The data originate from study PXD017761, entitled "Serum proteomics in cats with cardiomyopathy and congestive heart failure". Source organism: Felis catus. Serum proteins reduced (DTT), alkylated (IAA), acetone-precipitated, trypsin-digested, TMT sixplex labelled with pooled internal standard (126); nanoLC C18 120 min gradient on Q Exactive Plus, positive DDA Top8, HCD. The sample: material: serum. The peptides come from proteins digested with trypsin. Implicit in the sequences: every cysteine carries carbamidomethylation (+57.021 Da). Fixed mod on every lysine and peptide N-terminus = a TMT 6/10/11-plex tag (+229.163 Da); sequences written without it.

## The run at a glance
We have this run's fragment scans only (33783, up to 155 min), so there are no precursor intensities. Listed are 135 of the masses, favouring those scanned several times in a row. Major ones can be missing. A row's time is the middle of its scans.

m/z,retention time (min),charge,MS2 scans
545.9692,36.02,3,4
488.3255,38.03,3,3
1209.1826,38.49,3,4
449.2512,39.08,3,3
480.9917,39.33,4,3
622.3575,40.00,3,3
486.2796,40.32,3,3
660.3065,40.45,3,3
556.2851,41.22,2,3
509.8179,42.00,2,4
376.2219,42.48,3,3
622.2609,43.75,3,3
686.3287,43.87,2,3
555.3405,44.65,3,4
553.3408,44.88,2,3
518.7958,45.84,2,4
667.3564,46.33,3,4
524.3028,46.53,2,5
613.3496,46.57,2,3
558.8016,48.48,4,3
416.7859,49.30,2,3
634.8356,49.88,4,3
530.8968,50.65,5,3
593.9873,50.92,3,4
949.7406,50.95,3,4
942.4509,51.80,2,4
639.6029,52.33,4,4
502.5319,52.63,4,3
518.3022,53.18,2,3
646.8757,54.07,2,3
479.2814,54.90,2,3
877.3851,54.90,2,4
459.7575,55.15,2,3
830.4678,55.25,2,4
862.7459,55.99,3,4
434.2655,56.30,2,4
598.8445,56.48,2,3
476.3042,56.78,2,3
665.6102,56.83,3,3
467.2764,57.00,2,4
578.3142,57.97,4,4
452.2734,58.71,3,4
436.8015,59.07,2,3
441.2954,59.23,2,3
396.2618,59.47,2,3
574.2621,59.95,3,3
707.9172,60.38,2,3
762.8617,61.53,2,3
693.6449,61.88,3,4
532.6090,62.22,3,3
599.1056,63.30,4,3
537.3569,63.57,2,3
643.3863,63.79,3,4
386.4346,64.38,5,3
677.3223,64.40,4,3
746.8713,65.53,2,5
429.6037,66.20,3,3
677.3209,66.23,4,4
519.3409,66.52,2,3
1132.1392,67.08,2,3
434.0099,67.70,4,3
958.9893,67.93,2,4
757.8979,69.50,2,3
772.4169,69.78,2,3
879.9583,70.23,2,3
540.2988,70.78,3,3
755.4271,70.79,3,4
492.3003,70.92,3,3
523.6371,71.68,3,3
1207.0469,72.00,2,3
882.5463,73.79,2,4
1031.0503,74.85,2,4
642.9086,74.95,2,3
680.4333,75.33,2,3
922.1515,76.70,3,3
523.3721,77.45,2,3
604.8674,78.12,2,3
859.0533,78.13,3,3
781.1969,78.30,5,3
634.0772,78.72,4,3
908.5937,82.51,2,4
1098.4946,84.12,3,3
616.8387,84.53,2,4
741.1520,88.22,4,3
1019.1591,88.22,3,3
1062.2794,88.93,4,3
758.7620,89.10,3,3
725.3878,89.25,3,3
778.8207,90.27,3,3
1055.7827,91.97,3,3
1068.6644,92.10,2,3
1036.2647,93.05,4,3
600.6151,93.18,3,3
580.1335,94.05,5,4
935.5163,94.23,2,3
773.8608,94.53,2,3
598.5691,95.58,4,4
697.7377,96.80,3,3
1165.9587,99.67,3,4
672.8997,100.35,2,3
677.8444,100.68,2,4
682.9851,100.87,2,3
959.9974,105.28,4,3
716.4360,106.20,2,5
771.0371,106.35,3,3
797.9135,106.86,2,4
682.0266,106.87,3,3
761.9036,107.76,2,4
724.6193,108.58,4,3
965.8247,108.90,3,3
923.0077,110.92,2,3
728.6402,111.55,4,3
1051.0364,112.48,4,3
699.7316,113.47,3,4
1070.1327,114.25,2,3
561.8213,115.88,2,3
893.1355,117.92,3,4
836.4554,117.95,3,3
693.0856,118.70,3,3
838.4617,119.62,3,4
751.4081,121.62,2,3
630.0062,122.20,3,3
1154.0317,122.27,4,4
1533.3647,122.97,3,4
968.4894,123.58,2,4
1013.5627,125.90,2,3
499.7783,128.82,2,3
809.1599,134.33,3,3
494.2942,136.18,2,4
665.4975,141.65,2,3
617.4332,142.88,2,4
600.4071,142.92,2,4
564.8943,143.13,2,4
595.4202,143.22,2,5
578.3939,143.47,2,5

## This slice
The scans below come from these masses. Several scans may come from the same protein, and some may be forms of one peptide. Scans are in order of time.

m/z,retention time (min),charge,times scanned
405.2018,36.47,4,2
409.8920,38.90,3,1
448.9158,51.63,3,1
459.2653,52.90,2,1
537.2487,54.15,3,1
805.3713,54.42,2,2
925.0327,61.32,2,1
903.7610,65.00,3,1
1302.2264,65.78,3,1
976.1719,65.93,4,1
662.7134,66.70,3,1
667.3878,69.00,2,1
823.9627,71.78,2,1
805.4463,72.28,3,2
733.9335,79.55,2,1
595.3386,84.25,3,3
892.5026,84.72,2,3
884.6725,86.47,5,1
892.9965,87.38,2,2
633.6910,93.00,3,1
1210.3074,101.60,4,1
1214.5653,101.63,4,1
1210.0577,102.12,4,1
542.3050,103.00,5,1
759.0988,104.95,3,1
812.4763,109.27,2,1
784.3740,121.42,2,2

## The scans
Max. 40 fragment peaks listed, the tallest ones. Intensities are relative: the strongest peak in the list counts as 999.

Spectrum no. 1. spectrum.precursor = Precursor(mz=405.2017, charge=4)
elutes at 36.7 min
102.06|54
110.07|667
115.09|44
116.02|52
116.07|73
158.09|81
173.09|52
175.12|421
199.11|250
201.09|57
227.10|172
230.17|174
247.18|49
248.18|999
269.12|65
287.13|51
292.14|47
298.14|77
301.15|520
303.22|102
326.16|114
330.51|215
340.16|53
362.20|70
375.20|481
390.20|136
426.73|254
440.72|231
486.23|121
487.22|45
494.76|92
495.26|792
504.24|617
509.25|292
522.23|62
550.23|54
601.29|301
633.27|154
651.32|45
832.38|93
Candidate sequences: no peptide assigned

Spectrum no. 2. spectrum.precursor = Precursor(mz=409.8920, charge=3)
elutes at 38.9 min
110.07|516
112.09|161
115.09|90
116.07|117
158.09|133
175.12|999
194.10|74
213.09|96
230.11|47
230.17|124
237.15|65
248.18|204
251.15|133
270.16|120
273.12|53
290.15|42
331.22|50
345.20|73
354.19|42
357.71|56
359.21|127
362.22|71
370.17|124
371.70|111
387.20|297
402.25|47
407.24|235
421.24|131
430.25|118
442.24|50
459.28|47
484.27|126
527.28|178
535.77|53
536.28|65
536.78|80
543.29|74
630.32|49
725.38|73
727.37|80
Candidate sequences: {"DRPSGVPDR": "confident"}
Peak labels: {"112.09": "Imm-R-NH3", "158.09": "y1-NH3", "175.12": "y1", "194.10": "y3 2+", "213.09": "internal-PD", "230.17": "cleaved tag", "251.15": "b2 2+", "273.12": "y2-NH3", "290.15": "y2", "345.20": "b1", "370.17": "y3-NH3", "371.70": "b5 2+", "387.20": "y3", "421.24": "b6 2+", "442.24": "y8 2+", "484.27": "b2-NH3", "527.28": "b8 2+", "543.29": "y5", "630.32": "y6", "725.38": "b5-NH3", "727.37": "y7"}

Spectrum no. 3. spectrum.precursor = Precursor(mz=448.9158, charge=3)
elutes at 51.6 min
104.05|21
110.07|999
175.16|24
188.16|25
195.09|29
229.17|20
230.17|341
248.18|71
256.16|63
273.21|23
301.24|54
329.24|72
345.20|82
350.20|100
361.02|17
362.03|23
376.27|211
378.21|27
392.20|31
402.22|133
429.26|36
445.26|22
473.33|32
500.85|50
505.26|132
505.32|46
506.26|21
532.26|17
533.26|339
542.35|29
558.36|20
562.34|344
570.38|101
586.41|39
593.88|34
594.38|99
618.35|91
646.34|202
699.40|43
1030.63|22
Candidate sequences: {"DGMLHGEK": "confident"}
Peak labels: {"104.05": "Imm-M", "110.07": "Imm-H", "195.09": "internal-HG", "230.17": "cleaved tag", "345.20": "b1", "350.20": "y4 2+", "376.27": "y1", "392.20": "b5 2+", "402.22": "b2", "505.26": "a3", "505.32": "y2", "533.26": "b3", "562.34": "y3", "618.35": "a4", "646.34": "b4", "699.40": "y4"}

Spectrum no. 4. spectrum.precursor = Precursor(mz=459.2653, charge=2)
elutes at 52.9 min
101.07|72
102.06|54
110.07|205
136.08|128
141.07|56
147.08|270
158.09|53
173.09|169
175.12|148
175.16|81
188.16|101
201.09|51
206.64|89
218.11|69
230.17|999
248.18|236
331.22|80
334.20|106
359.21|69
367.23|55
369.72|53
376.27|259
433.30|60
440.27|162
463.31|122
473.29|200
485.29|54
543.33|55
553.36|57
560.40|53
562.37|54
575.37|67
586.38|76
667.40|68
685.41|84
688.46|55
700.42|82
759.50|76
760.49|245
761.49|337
Candidate sequences: {"VSAVNAAG": "tentative"}
Peak labels: {"147.08": "y2", "218.11": "y3", "230.17": "cleaved tag", "586.38": "b4", "700.42": "b5"}

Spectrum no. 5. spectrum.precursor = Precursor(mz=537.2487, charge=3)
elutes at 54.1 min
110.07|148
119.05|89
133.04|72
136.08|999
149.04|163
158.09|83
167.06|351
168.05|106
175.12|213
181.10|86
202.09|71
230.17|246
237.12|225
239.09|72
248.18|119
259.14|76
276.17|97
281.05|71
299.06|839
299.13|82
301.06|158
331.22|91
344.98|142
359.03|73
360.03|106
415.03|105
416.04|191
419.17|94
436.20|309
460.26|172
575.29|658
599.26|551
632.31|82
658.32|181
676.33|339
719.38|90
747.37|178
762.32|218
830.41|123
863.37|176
Candidate sequences: {"TEDTATYYCTR": "confident"}
Peak labels: {"133.04": "Imm-C(cam)", "136.08": "Imm-Y", "158.09": "y1-NH3", "175.12": "y1", "230.17": "cleaved tag", "259.14": "y2-NH3", "276.17": "y2", "331.22": "b1", "419.17": "y3-NH3", "436.20": "y3", "460.26": "b2", "575.29": "b3", "599.26": "y4", "658.32": "b4-H2O", "676.33": "b4", "719.38": "a5", "747.37": "b5", "762.32": "y5", "830.41": "b6-H2O", "863.37": "y6"}

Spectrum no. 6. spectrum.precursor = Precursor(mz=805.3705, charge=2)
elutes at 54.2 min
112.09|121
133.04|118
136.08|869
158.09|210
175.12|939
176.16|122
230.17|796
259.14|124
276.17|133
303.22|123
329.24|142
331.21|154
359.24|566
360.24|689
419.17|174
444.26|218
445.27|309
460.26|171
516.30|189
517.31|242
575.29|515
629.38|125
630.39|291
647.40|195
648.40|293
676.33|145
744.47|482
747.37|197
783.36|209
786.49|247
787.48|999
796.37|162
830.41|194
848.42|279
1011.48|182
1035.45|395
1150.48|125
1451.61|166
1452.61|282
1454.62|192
Same neutral mass as scan 5, in a different charge state and at about the same time. Recurring here: that scan's b2, b3, b4, b5, y1 and y2.
Candidate sequences: {"TEDTATYYCTR": "confident"}
Peak labels: {"112.09": "Imm-R-NH3", "133.04": "Imm-C(cam)", "136.08": "Imm-Y", "158.09": "y1-NH3", "175.12": "y1", "230.17": "cleaved tag", "259.14": "y2-NH3", "276.17": "y2", "303.22": "a1", "419.17": "y3-NH3", "460.26": "b2", "575.29": "b3", "676.33": "b4", "747.37": "b5", "796.37": "precursor-H2O 2+", "830.41": "b6-H2O", "848.42": "b6", "1011.48": "b7", "1035.45": "y8", "1150.48": "y9"}

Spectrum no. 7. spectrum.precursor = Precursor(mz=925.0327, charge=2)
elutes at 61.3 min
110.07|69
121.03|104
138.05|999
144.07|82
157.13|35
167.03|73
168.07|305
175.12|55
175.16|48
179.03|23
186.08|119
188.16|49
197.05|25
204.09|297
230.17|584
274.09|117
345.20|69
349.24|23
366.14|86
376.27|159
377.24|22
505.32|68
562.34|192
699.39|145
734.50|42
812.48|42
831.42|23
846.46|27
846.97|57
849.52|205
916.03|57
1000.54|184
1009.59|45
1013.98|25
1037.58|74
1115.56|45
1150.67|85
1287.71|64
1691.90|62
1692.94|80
Relative to scan 3, the neutral mass is about 504.33 Da heavier. Recurring here: scan 3's y1, y2, y3 and y4. Shifted by that mass: that scan's b1 to 849.52 (b3 here), b3 to 1037.58 (b5 here), b4 to 1150.67 (b6 here).
Candidate sequences: {"FKDGMLHGEK": "confident"}
Peak labels: {"110.07": "Imm-H", "230.17": "cleaved tag", "349.24": "a1", "376.27": "y1", "377.24": "b1", "505.32": "y2", "562.34": "y3", "699.39": "y4", "734.50": "b2", "812.48": "y5", "849.52": "b3", "916.03": "precursor-H2O 2+", "1000.54": "y7", "1009.59": "a5", "1037.58": "b5", "1115.56": "y8", "1150.67": "b6", "1287.71": "b7"}

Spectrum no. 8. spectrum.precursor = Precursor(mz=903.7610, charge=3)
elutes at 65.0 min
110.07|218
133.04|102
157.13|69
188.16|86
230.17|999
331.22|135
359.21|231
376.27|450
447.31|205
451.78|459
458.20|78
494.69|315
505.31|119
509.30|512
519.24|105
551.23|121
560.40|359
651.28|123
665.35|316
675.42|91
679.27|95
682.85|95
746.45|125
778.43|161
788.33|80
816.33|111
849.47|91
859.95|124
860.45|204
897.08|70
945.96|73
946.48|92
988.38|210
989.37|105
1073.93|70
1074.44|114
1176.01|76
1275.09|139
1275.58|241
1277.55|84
Candidate sequences: no reliable match

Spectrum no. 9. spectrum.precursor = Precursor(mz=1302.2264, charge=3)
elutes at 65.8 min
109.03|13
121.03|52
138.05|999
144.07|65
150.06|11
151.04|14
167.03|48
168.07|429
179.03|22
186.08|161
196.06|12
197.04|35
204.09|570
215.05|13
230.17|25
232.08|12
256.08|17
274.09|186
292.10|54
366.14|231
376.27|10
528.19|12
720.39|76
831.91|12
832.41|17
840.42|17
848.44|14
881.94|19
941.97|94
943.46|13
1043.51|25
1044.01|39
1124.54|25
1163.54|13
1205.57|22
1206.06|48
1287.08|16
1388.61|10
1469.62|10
Candidate sequences: {"SGNWSAQPSCK with an N-glycan of about 2223 Da, composition not settled, taking the precursor as the M+2 isotope peak": "fairly confident"}
Peak labels: {"138.05": "oxonium HexNAc fragment", "144.07": "oxonium HexNAc fragment", "168.07": "oxonium HexNAc-2H2O", "186.08": "oxonium HexNAc-H2O", "204.09": "oxonium HexNAc", "230.17": "cleaved tag", "366.14": "oxonium HexHexNAc", "376.27": "y1", "528.19": "oxonium Hex2HexNAc", "720.39": "y4", "832.41": "b6", "840.42": "Y0 2+", "848.44": "y5", "941.97": "Y1 2+", "943.46": "b7-NH3", "1043.51": "Y2 2+", "1044.01": "Y2 2+ 13C", "1124.54": "Y3 2+", "1205.57": "Y4 2+", "1206.06": "Y4 2+ 13C"}

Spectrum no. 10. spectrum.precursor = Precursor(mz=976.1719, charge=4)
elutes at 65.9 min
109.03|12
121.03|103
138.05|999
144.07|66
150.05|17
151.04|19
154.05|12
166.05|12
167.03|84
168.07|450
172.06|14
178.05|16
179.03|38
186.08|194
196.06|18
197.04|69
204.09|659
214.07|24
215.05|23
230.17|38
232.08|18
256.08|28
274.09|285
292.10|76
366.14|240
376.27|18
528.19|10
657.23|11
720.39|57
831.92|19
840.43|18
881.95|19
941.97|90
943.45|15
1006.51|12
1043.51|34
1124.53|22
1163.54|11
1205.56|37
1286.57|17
Candidate sequences: {"SGNWSAQPSCK, glycosylated (about 2222 Da of glycan, composition uncertain)": "fairly confident"}
Peak labels: {"138.05": "oxonium HexNAc fragment", "144.07": "oxonium HexNAc fragment", "168.07": "oxonium HexNAc-2H2O", "186.08": "oxonium HexNAc-H2O", "204.09": "oxonium HexNAc", "230.17": "cleaved tag", "274.09": "oxonium NeuAc-H2O", "292.10": "oxonium NeuAc", "366.14": "oxonium HexHexNAc", "376.27": "y1", "528.19": "oxonium Hex2HexNAc", "657.23": "oxonium HexHexNAcNeuAc", "720.39": "y4", "840.43": "Y0 2+", "941.97": "Y1 2+", "943.45": "b7-NH3", "1006.51": "y7", "1043.51": "Y2 2+", "1124.53": "Y3 2+", "1205.56": "Y4 2+", "1286.57": "b10-H2O"}

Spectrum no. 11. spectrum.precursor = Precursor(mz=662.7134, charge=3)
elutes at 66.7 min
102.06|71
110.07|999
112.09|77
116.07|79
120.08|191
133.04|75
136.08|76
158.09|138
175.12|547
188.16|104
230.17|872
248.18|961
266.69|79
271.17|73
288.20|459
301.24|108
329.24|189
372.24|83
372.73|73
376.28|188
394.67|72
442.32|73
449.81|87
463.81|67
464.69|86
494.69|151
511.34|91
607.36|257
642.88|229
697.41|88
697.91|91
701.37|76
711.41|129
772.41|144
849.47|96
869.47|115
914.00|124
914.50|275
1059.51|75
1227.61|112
Candidate sequences: {"VVDITILTEALYSYR with an M+1 precursor": "tentative"}
Peak labels: {"102.06": "Imm-E", "112.09": "Imm-R-NH3", "136.08": "Imm-Y", "158.09": "y1-NH3", "175.12": "y1", "230.17": "cleaved tag", "301.24": "a1", "329.24": "b1", "701.37": "y5", "772.41": "y6"}

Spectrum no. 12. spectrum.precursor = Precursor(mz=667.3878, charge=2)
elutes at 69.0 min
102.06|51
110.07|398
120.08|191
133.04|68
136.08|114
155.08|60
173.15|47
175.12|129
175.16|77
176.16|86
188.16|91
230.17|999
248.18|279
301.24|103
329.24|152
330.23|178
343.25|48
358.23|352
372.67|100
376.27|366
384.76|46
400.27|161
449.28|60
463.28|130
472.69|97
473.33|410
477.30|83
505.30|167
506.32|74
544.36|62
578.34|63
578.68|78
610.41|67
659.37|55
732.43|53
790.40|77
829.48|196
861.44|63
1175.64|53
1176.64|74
Candidate sequences: {"QFPGMAPK": "confident"}
Peak labels: {"120.08": "Imm-F", "230.17": "cleaved tag", "330.23": "a1", "358.23": "b1", "376.27": "y1", "473.33": "y2", "477.30": "a2", "505.30": "b2", "544.36": "y3", "659.37": "b4", "732.43": "y5", "790.40": "b5", "829.48": "y6", "861.44": "b6"}

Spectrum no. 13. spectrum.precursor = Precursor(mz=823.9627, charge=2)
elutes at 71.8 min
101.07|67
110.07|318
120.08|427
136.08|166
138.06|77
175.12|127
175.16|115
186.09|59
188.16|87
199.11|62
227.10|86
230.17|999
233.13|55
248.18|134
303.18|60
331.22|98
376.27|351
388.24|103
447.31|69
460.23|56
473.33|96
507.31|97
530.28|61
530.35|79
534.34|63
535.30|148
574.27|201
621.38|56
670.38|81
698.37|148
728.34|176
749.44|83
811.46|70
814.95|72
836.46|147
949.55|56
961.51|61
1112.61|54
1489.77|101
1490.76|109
Candidate sequences: {"TGFYLSGASSAK": "confident"}
Peak labels: {"120.08": "Imm-F", "136.08": "Imm-Y", "230.17": "cleaved tag", "331.22": "b1", "376.27": "y1", "388.24": "b2", "447.31": "y2", "507.31": "a3", "534.34": "y3", "535.30": "b3", "621.38": "y4", "670.38": "a4", "698.37": "b4", "749.44": "y6", "811.46": "b5", "814.95": "precursor-H2O 2+", "836.46": "y7", "949.55": "y8", "1112.61": "y9"}

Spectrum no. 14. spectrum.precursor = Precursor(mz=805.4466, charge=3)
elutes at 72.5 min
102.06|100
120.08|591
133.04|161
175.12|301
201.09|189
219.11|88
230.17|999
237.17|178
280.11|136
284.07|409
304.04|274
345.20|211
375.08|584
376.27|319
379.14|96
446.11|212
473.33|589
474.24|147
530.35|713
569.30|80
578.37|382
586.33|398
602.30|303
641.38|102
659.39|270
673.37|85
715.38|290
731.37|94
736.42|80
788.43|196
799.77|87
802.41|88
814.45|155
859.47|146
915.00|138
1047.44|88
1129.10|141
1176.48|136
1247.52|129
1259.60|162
Candidate sequences: {"DEQLVESGGDLVKPGGSLR": "confident"}
Peak labels: {"102.06": "Imm-E", "175.12": "y1", "230.17": "cleaved tag", "345.20": "b1", "474.24": "b2", "569.30": "y6-NH3", "578.37": "y9 2+", "586.33": "y6", "602.30": "b3", "715.38": "b4", "736.42": "y13 2+", "799.77": "precursor-NH3 3+", "814.45": "b5", "915.00": "b13 2+", "1259.60": "b10"}

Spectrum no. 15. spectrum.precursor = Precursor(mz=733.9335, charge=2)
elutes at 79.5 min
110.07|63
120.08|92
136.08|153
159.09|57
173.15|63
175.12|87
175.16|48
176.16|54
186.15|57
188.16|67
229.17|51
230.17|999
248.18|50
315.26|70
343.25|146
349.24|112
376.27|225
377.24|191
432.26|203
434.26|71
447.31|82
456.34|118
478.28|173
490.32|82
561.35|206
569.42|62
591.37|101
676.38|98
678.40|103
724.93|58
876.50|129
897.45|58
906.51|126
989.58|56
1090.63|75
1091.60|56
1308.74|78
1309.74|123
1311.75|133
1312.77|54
Candidate sequences: {"FTISIDNAK": "confident"}
Peak labels: {"120.08": "Imm-F", "230.17": "cleaved tag", "349.24": "a1", "376.27": "y1", "377.24": "b1", "447.31": "y2", "478.28": "b2", "561.35": "y3", "591.37": "b3", "676.38": "y4", "678.40": "b4", "724.93": "precursor-H2O 2+", "876.50": "y6", "906.51": "b6", "989.58": "y7", "1090.63": "y8", "1091.60": "b8"}

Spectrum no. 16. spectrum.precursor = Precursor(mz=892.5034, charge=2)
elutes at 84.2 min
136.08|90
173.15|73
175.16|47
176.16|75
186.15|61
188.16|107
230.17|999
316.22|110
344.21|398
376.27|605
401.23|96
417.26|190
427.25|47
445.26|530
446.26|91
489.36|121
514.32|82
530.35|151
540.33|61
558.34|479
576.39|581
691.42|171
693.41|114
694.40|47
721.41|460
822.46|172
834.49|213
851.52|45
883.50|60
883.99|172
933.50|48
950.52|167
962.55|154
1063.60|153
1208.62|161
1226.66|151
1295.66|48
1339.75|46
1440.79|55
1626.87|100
Candidate sequences: {"NTLYLQMDSLK": "confident"}
Peak labels: {"136.08": "Imm-Y", "230.17": "cleaved tag", "316.22": "a1", "344.21": "b1", "376.27": "y1", "417.26": "a2", "427.25": "b2-H2O", "445.26": "b2", "489.36": "y2", "530.35": "a3", "540.33": "b3-H2O", "558.34": "b3", "576.39": "y3", "691.42": "y4", "693.41": "a4", "721.41": "b4", "822.46": "y5", "834.49": "b5", "883.50": "precursor-H2O 2+", "883.99": "precursor-NH3 2+", "933.50": "y6-NH3", "950.52": "y6", "962.55": "b6", "1063.60": "y7", "1208.62": "b8", "1226.66": "y8", "1295.66": "b9", "1339.75": "y9", "1440.79": "y10"}

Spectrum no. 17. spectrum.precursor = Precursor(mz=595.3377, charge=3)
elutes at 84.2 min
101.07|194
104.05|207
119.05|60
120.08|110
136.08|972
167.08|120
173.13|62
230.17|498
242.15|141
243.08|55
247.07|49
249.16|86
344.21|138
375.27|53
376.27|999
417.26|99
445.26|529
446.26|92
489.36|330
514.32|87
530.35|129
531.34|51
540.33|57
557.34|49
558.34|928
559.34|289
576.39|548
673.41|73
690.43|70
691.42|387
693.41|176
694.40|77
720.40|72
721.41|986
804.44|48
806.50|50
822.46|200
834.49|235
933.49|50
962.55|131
Same neutral mass as scan 16, at another charge and at about the same time. The peaks in common include that scan's b4, b5, b6, y1, y2, y3, y4 and y5.
Candidate sequences: {"NTLYLQMDSLK": "confident"}
Peak labels: {"101.07": "Imm-Q", "104.05": "Imm-M", "136.08": "Imm-Y", "230.17": "cleaved tag", "242.15": "internal-LQ", "247.07": "internal-MD", "344.21": "b1", "376.27": "y1", "417.26": "a2", "445.26": "b2", "489.36": "y2", "530.35": "a3", "540.33": "b3-H2O", "558.34": "b3", "576.39": "y3", "673.41": "y4-H2O", "691.42": "y4", "693.41": "a4", "721.41": "b4", "804.44": "y5-H2O", "806.50": "a5", "822.46": "y5", "834.49": "b5", "933.49": "y6-NH3", "962.55": "b6"}

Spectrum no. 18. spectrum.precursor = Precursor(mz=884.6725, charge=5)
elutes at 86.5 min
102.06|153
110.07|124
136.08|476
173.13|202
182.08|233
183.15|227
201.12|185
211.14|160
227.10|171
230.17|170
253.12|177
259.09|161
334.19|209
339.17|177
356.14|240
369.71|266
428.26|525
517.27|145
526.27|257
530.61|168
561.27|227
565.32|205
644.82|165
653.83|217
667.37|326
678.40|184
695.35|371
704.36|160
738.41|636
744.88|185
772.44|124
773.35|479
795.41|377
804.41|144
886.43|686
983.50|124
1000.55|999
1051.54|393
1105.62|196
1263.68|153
Candidate sequences: {"TYALNAAGVSKASEASRPMMAQNPVDAPGRPEVTDVTR with an M+3 precursor": "tentative", "TYALN[+0.9840]AAGVSKASEASRPMMAQNPVDAPGRPEVTDVTR with an M+2 precursor": "doubtful"}
Either deamidation, or the instrument picked a heavier isotope.
Peak labels (first sequence): {"102.06": "Imm-E", "136.08": "Imm-Y", "230.17": "cleaved tag", "565.32": "b3", "678.40": "b4"}

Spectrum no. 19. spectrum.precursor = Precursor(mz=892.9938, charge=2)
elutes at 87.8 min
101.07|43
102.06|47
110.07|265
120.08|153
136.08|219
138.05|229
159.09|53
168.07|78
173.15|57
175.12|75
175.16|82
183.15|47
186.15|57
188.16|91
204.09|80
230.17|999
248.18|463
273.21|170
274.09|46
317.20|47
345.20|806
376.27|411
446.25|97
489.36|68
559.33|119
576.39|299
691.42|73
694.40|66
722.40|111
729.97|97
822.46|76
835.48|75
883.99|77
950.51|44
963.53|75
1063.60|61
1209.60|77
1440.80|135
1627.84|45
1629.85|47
Relative to scan 16, the neutral mass is about 0.98 Da heavier. Recurring here: that scan's y1, y2, y3, y4, y5, y6, y7 and y10. Moved by the same mass: scan 16's b1 to 345.20, b2 to 446.25, b3 to 559.33, b4 to 722.40, b5 to 835.48.
Candidate sequences: {"N[+0.9840]TLYLQMDSLK": "confident"}
Peak labels: {"101.07": "Imm-Q", "136.08": "Imm-Y", "230.17": "cleaved tag", "317.20": "a1", "345.20": "b1", "376.27": "y1", "446.25": "b2", "489.36": "y2", "559.33": "b3", "576.39": "y3", "691.42": "y4", "694.40": "a4", "722.40": "b4", "822.46": "y5", "835.48": "b5", "883.99": "precursor-H2O 2+", "950.51": "y6", "963.53": "b6", "1063.60": "y7", "1209.60": "b8", "1440.80": "y10"}

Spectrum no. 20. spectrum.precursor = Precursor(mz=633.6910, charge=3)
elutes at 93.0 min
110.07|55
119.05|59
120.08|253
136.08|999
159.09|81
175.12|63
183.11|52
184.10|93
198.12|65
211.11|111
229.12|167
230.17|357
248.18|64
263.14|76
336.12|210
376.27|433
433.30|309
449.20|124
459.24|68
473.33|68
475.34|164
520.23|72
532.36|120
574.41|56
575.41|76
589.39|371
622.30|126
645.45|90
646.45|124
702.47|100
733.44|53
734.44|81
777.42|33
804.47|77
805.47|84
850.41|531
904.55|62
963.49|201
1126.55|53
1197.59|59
Candidate sequences: {"NDYLDIYAIGVGK": "confident"}
Peak labels: {"136.08": "Imm-Y", "229.12": "internal-LD", "230.17": "cleaved tag", "376.27": "y1", "433.30": "y2", "459.24": "b2", "532.36": "y3", "589.39": "y4", "622.30": "b3", "702.47": "y5", "850.41": "b5", "963.49": "b6", "1197.59": "b8"}

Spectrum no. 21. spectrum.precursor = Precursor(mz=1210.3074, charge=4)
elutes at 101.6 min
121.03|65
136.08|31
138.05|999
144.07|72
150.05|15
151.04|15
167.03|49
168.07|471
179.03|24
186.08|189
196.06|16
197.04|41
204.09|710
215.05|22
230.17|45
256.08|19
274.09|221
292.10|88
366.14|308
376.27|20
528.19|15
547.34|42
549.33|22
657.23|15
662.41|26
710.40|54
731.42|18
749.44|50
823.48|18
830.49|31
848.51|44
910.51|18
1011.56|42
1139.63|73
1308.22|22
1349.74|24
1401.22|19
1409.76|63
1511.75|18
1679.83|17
Candidate sequences: {"FATLSVYQPLAGNNSIYGNK, glycosylated (about 2223 Da of glycan, composition uncertain)": "fairly confident"}
Peak labels: {"136.08": "Imm-Y", "138.05": "oxonium HexNAc fragment", "144.07": "oxonium HexNAc fragment", "168.07": "oxonium HexNAc-2H2O", "186.08": "oxonium HexNAc-H2O", "204.09": "oxonium HexNAc", "230.17": "cleaved tag", "366.14": "oxonium HexHexNAc", "376.27": "y1", "528.19": "oxonium Hex2HexNAc", "547.34": "y3", "549.33": "b3", "662.41": "b4", "710.40": "y4", "731.42": "b5-H2O", "749.44": "b5", "823.48": "y5", "830.49": "b6-H2O", "848.51": "b6", "910.51": "y6", "1011.56": "b7", "1139.63": "b8", "1308.22": "Y0 2+", "1349.74": "b10", "1409.76": "Y1 2+"}

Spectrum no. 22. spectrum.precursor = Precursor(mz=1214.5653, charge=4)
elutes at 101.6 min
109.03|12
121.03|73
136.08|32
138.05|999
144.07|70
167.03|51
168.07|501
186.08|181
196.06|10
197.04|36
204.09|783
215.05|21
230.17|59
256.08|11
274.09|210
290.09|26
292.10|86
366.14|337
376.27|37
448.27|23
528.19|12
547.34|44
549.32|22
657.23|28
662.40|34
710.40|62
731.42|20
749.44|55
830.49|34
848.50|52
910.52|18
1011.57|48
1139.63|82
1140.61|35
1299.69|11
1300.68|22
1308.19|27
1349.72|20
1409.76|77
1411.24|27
Candidate sequences: {"FATLSVYQPLAGN[+2237.7827]NSIYGNK with an M+2 precursor": "fairly confident"}
Peak labels: {"136.08": "Imm-Y", "138.05": "oxonium HexNAc fragment", "144.07": "oxonium HexNAc fragment", "168.07": "oxonium HexNAc-2H2O", "186.08": "oxonium HexNAc-H2O", "204.09": "oxonium HexNAc", "230.17": "cleaved tag", "274.09": "oxonium NeuAc-H2O", "292.10": "oxonium NeuAc", "366.14": "oxonium HexHexNAc", "376.27": "y1", "448.27": "b2", "528.19": "oxonium Hex2HexNAc", "547.34": "y3", "549.32": "b3", "657.23": "oxonium HexHexNAcNeuAc", "662.40": "b4", "710.40": "y4", "731.42": "b5-H2O", "749.44": "b5", "830.49": "b6-H2O", "848.50": "b6", "910.52": "y6", "1011.57": "b7", "1139.63": "b8", "1308.19": "Y0 2+", "1409.76": "Y1 2+"}

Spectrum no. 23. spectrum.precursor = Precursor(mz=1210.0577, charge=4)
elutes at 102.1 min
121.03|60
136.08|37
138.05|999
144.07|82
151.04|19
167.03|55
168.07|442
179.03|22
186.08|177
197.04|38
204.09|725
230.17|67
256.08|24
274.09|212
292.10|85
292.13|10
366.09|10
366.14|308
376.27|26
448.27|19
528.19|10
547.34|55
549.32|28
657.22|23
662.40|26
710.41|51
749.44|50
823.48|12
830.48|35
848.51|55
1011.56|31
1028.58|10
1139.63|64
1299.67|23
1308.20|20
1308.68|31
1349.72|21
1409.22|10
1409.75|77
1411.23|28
Candidate sequences: {"FATLSVYQPLAGNNSIYGNK plus an N-glycan near 2222 Da; its composition is open": "fairly confident"}
Peak labels: {"136.08": "Imm-Y", "138.05": "oxonium HexNAc fragment", "144.07": "oxonium HexNAc fragment", "168.07": "oxonium HexNAc-2H2O", "186.08": "oxonium HexNAc-H2O", "204.09": "oxonium HexNAc", "230.17": "cleaved tag", "274.09": "oxonium NeuAc-H2O", "292.10": "oxonium NeuAc", "292.13": "internal-YQ", "366.14": "oxonium HexHexNAc", "376.27": "y1", "448.27": "b2", "528.19": "oxonium Hex2HexNAc", "547.34": "y3", "549.32": "b3", "657.22": "oxonium HexHexNAcNeuAc", "662.40": "b4", "710.41": "y4", "749.44": "b5", "823.48": "y5", "830.48": "b6-H2O", "848.51": "b6", "1011.56": "b7", "1139.63": "b8", "1308.20": "Y0 2+", "1409.75": "Y1 2+"}

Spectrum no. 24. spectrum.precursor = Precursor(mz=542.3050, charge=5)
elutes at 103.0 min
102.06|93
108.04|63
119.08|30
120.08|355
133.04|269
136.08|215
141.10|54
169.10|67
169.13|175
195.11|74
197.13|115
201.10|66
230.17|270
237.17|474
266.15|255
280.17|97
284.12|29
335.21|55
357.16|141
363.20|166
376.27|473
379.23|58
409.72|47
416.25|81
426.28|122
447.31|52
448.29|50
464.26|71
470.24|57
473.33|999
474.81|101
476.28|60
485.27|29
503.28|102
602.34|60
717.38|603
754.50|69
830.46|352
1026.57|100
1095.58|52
Candidate sequences: {"WSVDLPVCLPVTCPPPAIPK with an M+3 precursor": "confident"}
Peak labels: {"133.04": "Imm-C(cam)", "141.10": "internal-PA-CO", "169.10": "internal-PA", "169.13": "internal-PV-CO", "195.11": "internal-PP", "197.13": "internal-PV", "230.17": "cleaved tag", "237.17": "y2 2+", "266.15": "internal-PPA", "357.16": "internal-PVC", "363.20": "internal-PPPA", "376.27": "y1", "379.23": "internal-PPAI", "416.25": "b1", "426.28": "y6 2+", "470.24": "internal-LPVC", "473.33": "y2", "474.81": "y7 2+", "476.28": "internal-PPPAI", "485.27": "b2-H2O", "503.28": "b2", "602.34": "b3", "717.38": "b4", "754.50": "y5", "830.46": "b5", "1026.57": "b7"}

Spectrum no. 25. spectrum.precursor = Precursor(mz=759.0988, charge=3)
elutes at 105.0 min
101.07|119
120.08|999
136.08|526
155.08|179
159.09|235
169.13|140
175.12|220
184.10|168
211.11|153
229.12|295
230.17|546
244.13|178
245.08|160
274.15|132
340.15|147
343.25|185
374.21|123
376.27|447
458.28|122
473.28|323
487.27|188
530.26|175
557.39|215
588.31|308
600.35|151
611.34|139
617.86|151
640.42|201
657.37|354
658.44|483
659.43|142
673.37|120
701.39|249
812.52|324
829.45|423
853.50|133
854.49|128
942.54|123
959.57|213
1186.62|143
Candidate sequences: {"EVGVSITGGAVHEERFK with an M+2 precursor": "doubtful", "IISSTTTNANVILQIDNAR with an M+2 precursor": "doubtful"}
Another sequence also explains some of the peaks.
Peak labels (first sequence): {"120.08": "Imm-F", "230.17": "cleaved tag", "376.27": "y1", "458.28": "b2", "701.39": "b5"}

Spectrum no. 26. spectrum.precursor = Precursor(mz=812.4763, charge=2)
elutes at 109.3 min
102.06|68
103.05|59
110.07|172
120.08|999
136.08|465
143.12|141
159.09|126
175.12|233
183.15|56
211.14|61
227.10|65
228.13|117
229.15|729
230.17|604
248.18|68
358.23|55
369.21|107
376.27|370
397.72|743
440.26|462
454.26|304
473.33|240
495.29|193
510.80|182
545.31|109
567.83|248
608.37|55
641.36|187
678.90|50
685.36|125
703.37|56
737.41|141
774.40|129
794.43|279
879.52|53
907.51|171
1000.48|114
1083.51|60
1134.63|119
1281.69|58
Candidate sequences: {"QHLEGILNFLPL with an M+1 precursor": "confident"}
Peak labels: {"102.06": "Imm-E", "110.07": "Imm-H", "120.08": "Imm-F", "211.14": "y2-H2O", "228.13": "internal-LN", "229.15": "y2", "230.17": "cleaved tag", "358.23": "b1", "454.26": "b6 2+", "495.29": "b2", "510.80": "b7 2+", "567.83": "b8 2+", "608.37": "b3", "641.36": "b9 2+", "737.41": "b4", "794.43": "b5", "879.52": "a6", "907.51": "b6", "1134.63": "b8", "1281.69": "b9"}

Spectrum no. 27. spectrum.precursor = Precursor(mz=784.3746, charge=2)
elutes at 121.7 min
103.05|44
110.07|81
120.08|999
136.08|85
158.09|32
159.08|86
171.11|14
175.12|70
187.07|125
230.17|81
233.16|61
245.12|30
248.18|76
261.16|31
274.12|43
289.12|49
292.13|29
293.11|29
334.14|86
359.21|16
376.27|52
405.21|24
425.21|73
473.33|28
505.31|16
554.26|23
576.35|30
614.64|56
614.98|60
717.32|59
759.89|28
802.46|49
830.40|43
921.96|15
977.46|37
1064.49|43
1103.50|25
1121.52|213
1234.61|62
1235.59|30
Candidate sequences: unassigned

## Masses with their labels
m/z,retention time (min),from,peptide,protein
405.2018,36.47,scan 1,unlabelled,-
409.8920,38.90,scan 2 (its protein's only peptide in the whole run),DRPSGVPDR,Ig lambda variable (A0A291NHD4) (rests on one peptide)
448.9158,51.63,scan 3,DGMLHGEK,APOH
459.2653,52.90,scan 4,VSAVNAAG (uncertain),"TTN, if the peptide is right"
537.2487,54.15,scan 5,TEDTATYYCTR,IgH variable region (A0A291NGY3)
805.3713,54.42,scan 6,TEDTATYYCTR,IgH variable region (A0A291NGY3)
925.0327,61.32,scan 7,FKDGMLHGEK,APOH
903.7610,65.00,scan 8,unlabelled,-
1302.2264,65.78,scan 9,"SGNWSAQPSCK plus an N-glycan near 2223 Da; its composition is open, taking the precursor as the M+2 isotope peak",APOH
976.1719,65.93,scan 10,SGNWSAQPSCK carrying about 2222 Da of N-glycan of unsettled composition,APOH
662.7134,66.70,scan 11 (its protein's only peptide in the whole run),VVDITILTEALYSYR with an M+1 precursor (uncertain),"SHLD2, if the peptide is right (rests on one peptide)"
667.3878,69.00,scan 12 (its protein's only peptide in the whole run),QFPGMAPK,Ig lambda variable (A0A291NHC2) (rests on one peptide)
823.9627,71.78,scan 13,TGFYLSGASSAK,APOH
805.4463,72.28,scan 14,DEQLVESGGDLVKPGGSLR,IgH variable region (A0A291NGY3)
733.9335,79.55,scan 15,FTISIDNAK,IgH variable region (A0A291NGY3)
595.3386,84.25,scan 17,NTLYLQMDSLK,IgH variable region (A0A291NGY3)
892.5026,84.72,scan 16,NTLYLQMDSLK,IgH variable region (A0A291NGY3)
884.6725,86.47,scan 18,TYALNAAGVSKASEASRPMMAQNPVDAPGRPEVTDVTR with an M+3 precursor (only a guess),"TTN, if the peptide is right"
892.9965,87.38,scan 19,N[+0.9840]TLYLQMDSLK,IgH variable region (A0A291NGY3)
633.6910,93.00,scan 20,NDYLDIYAIGVGK,Complement C2 (A0ABI7YSI3)
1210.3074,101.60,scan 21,"FATLSVYQPLAGNNSIYGNK, glycosylated (about 2223 Da of glycan, composition uncertain)",APOH
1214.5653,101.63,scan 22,FATLSVYQPLAGN[+2237.7827]NSIYGNK with an M+2 precursor,APOH
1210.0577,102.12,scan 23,"FATLSVYQPLAGNNSIYGNK with an N-glycan of about 2222 Da, composition not settled",APOH
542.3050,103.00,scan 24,WSVDLPVCLPVTCPPPAIPK with an M+3 precursor,APOH
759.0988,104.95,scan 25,EVGVSITGGAVHEERFK with an M+2 precursor (only a guess),"TTN, if the peptide is right"
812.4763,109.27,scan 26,QHLEGILNFLPL with an M+1 precursor,Complement C2 (A0ABI7YSI3)
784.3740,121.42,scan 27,unlabelled,-

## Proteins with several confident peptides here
- Scans 3, 7, 9, 10, 13, 21, 22, 23 and 24: 6 peptides of Beta-2-glycoprotein 1 (APOH, A0ABI7X0U0). These scans cover residues 112-123, 130-169, 251-261 and 286-295 of its 345 residues.
- Scans 5, 6, 14, 15, 16, 17 and 19: 4 peptides of IgH variable region (A0A291NGY3). These scans cover residues 20-38 and 87-117 of its 167 residues.
- Scans 20 and 26: 2 peptides of Complement C2 (C2, A0ABI7YSI3). These scans cover residues 616-628 and 953-964 of its 964 residues.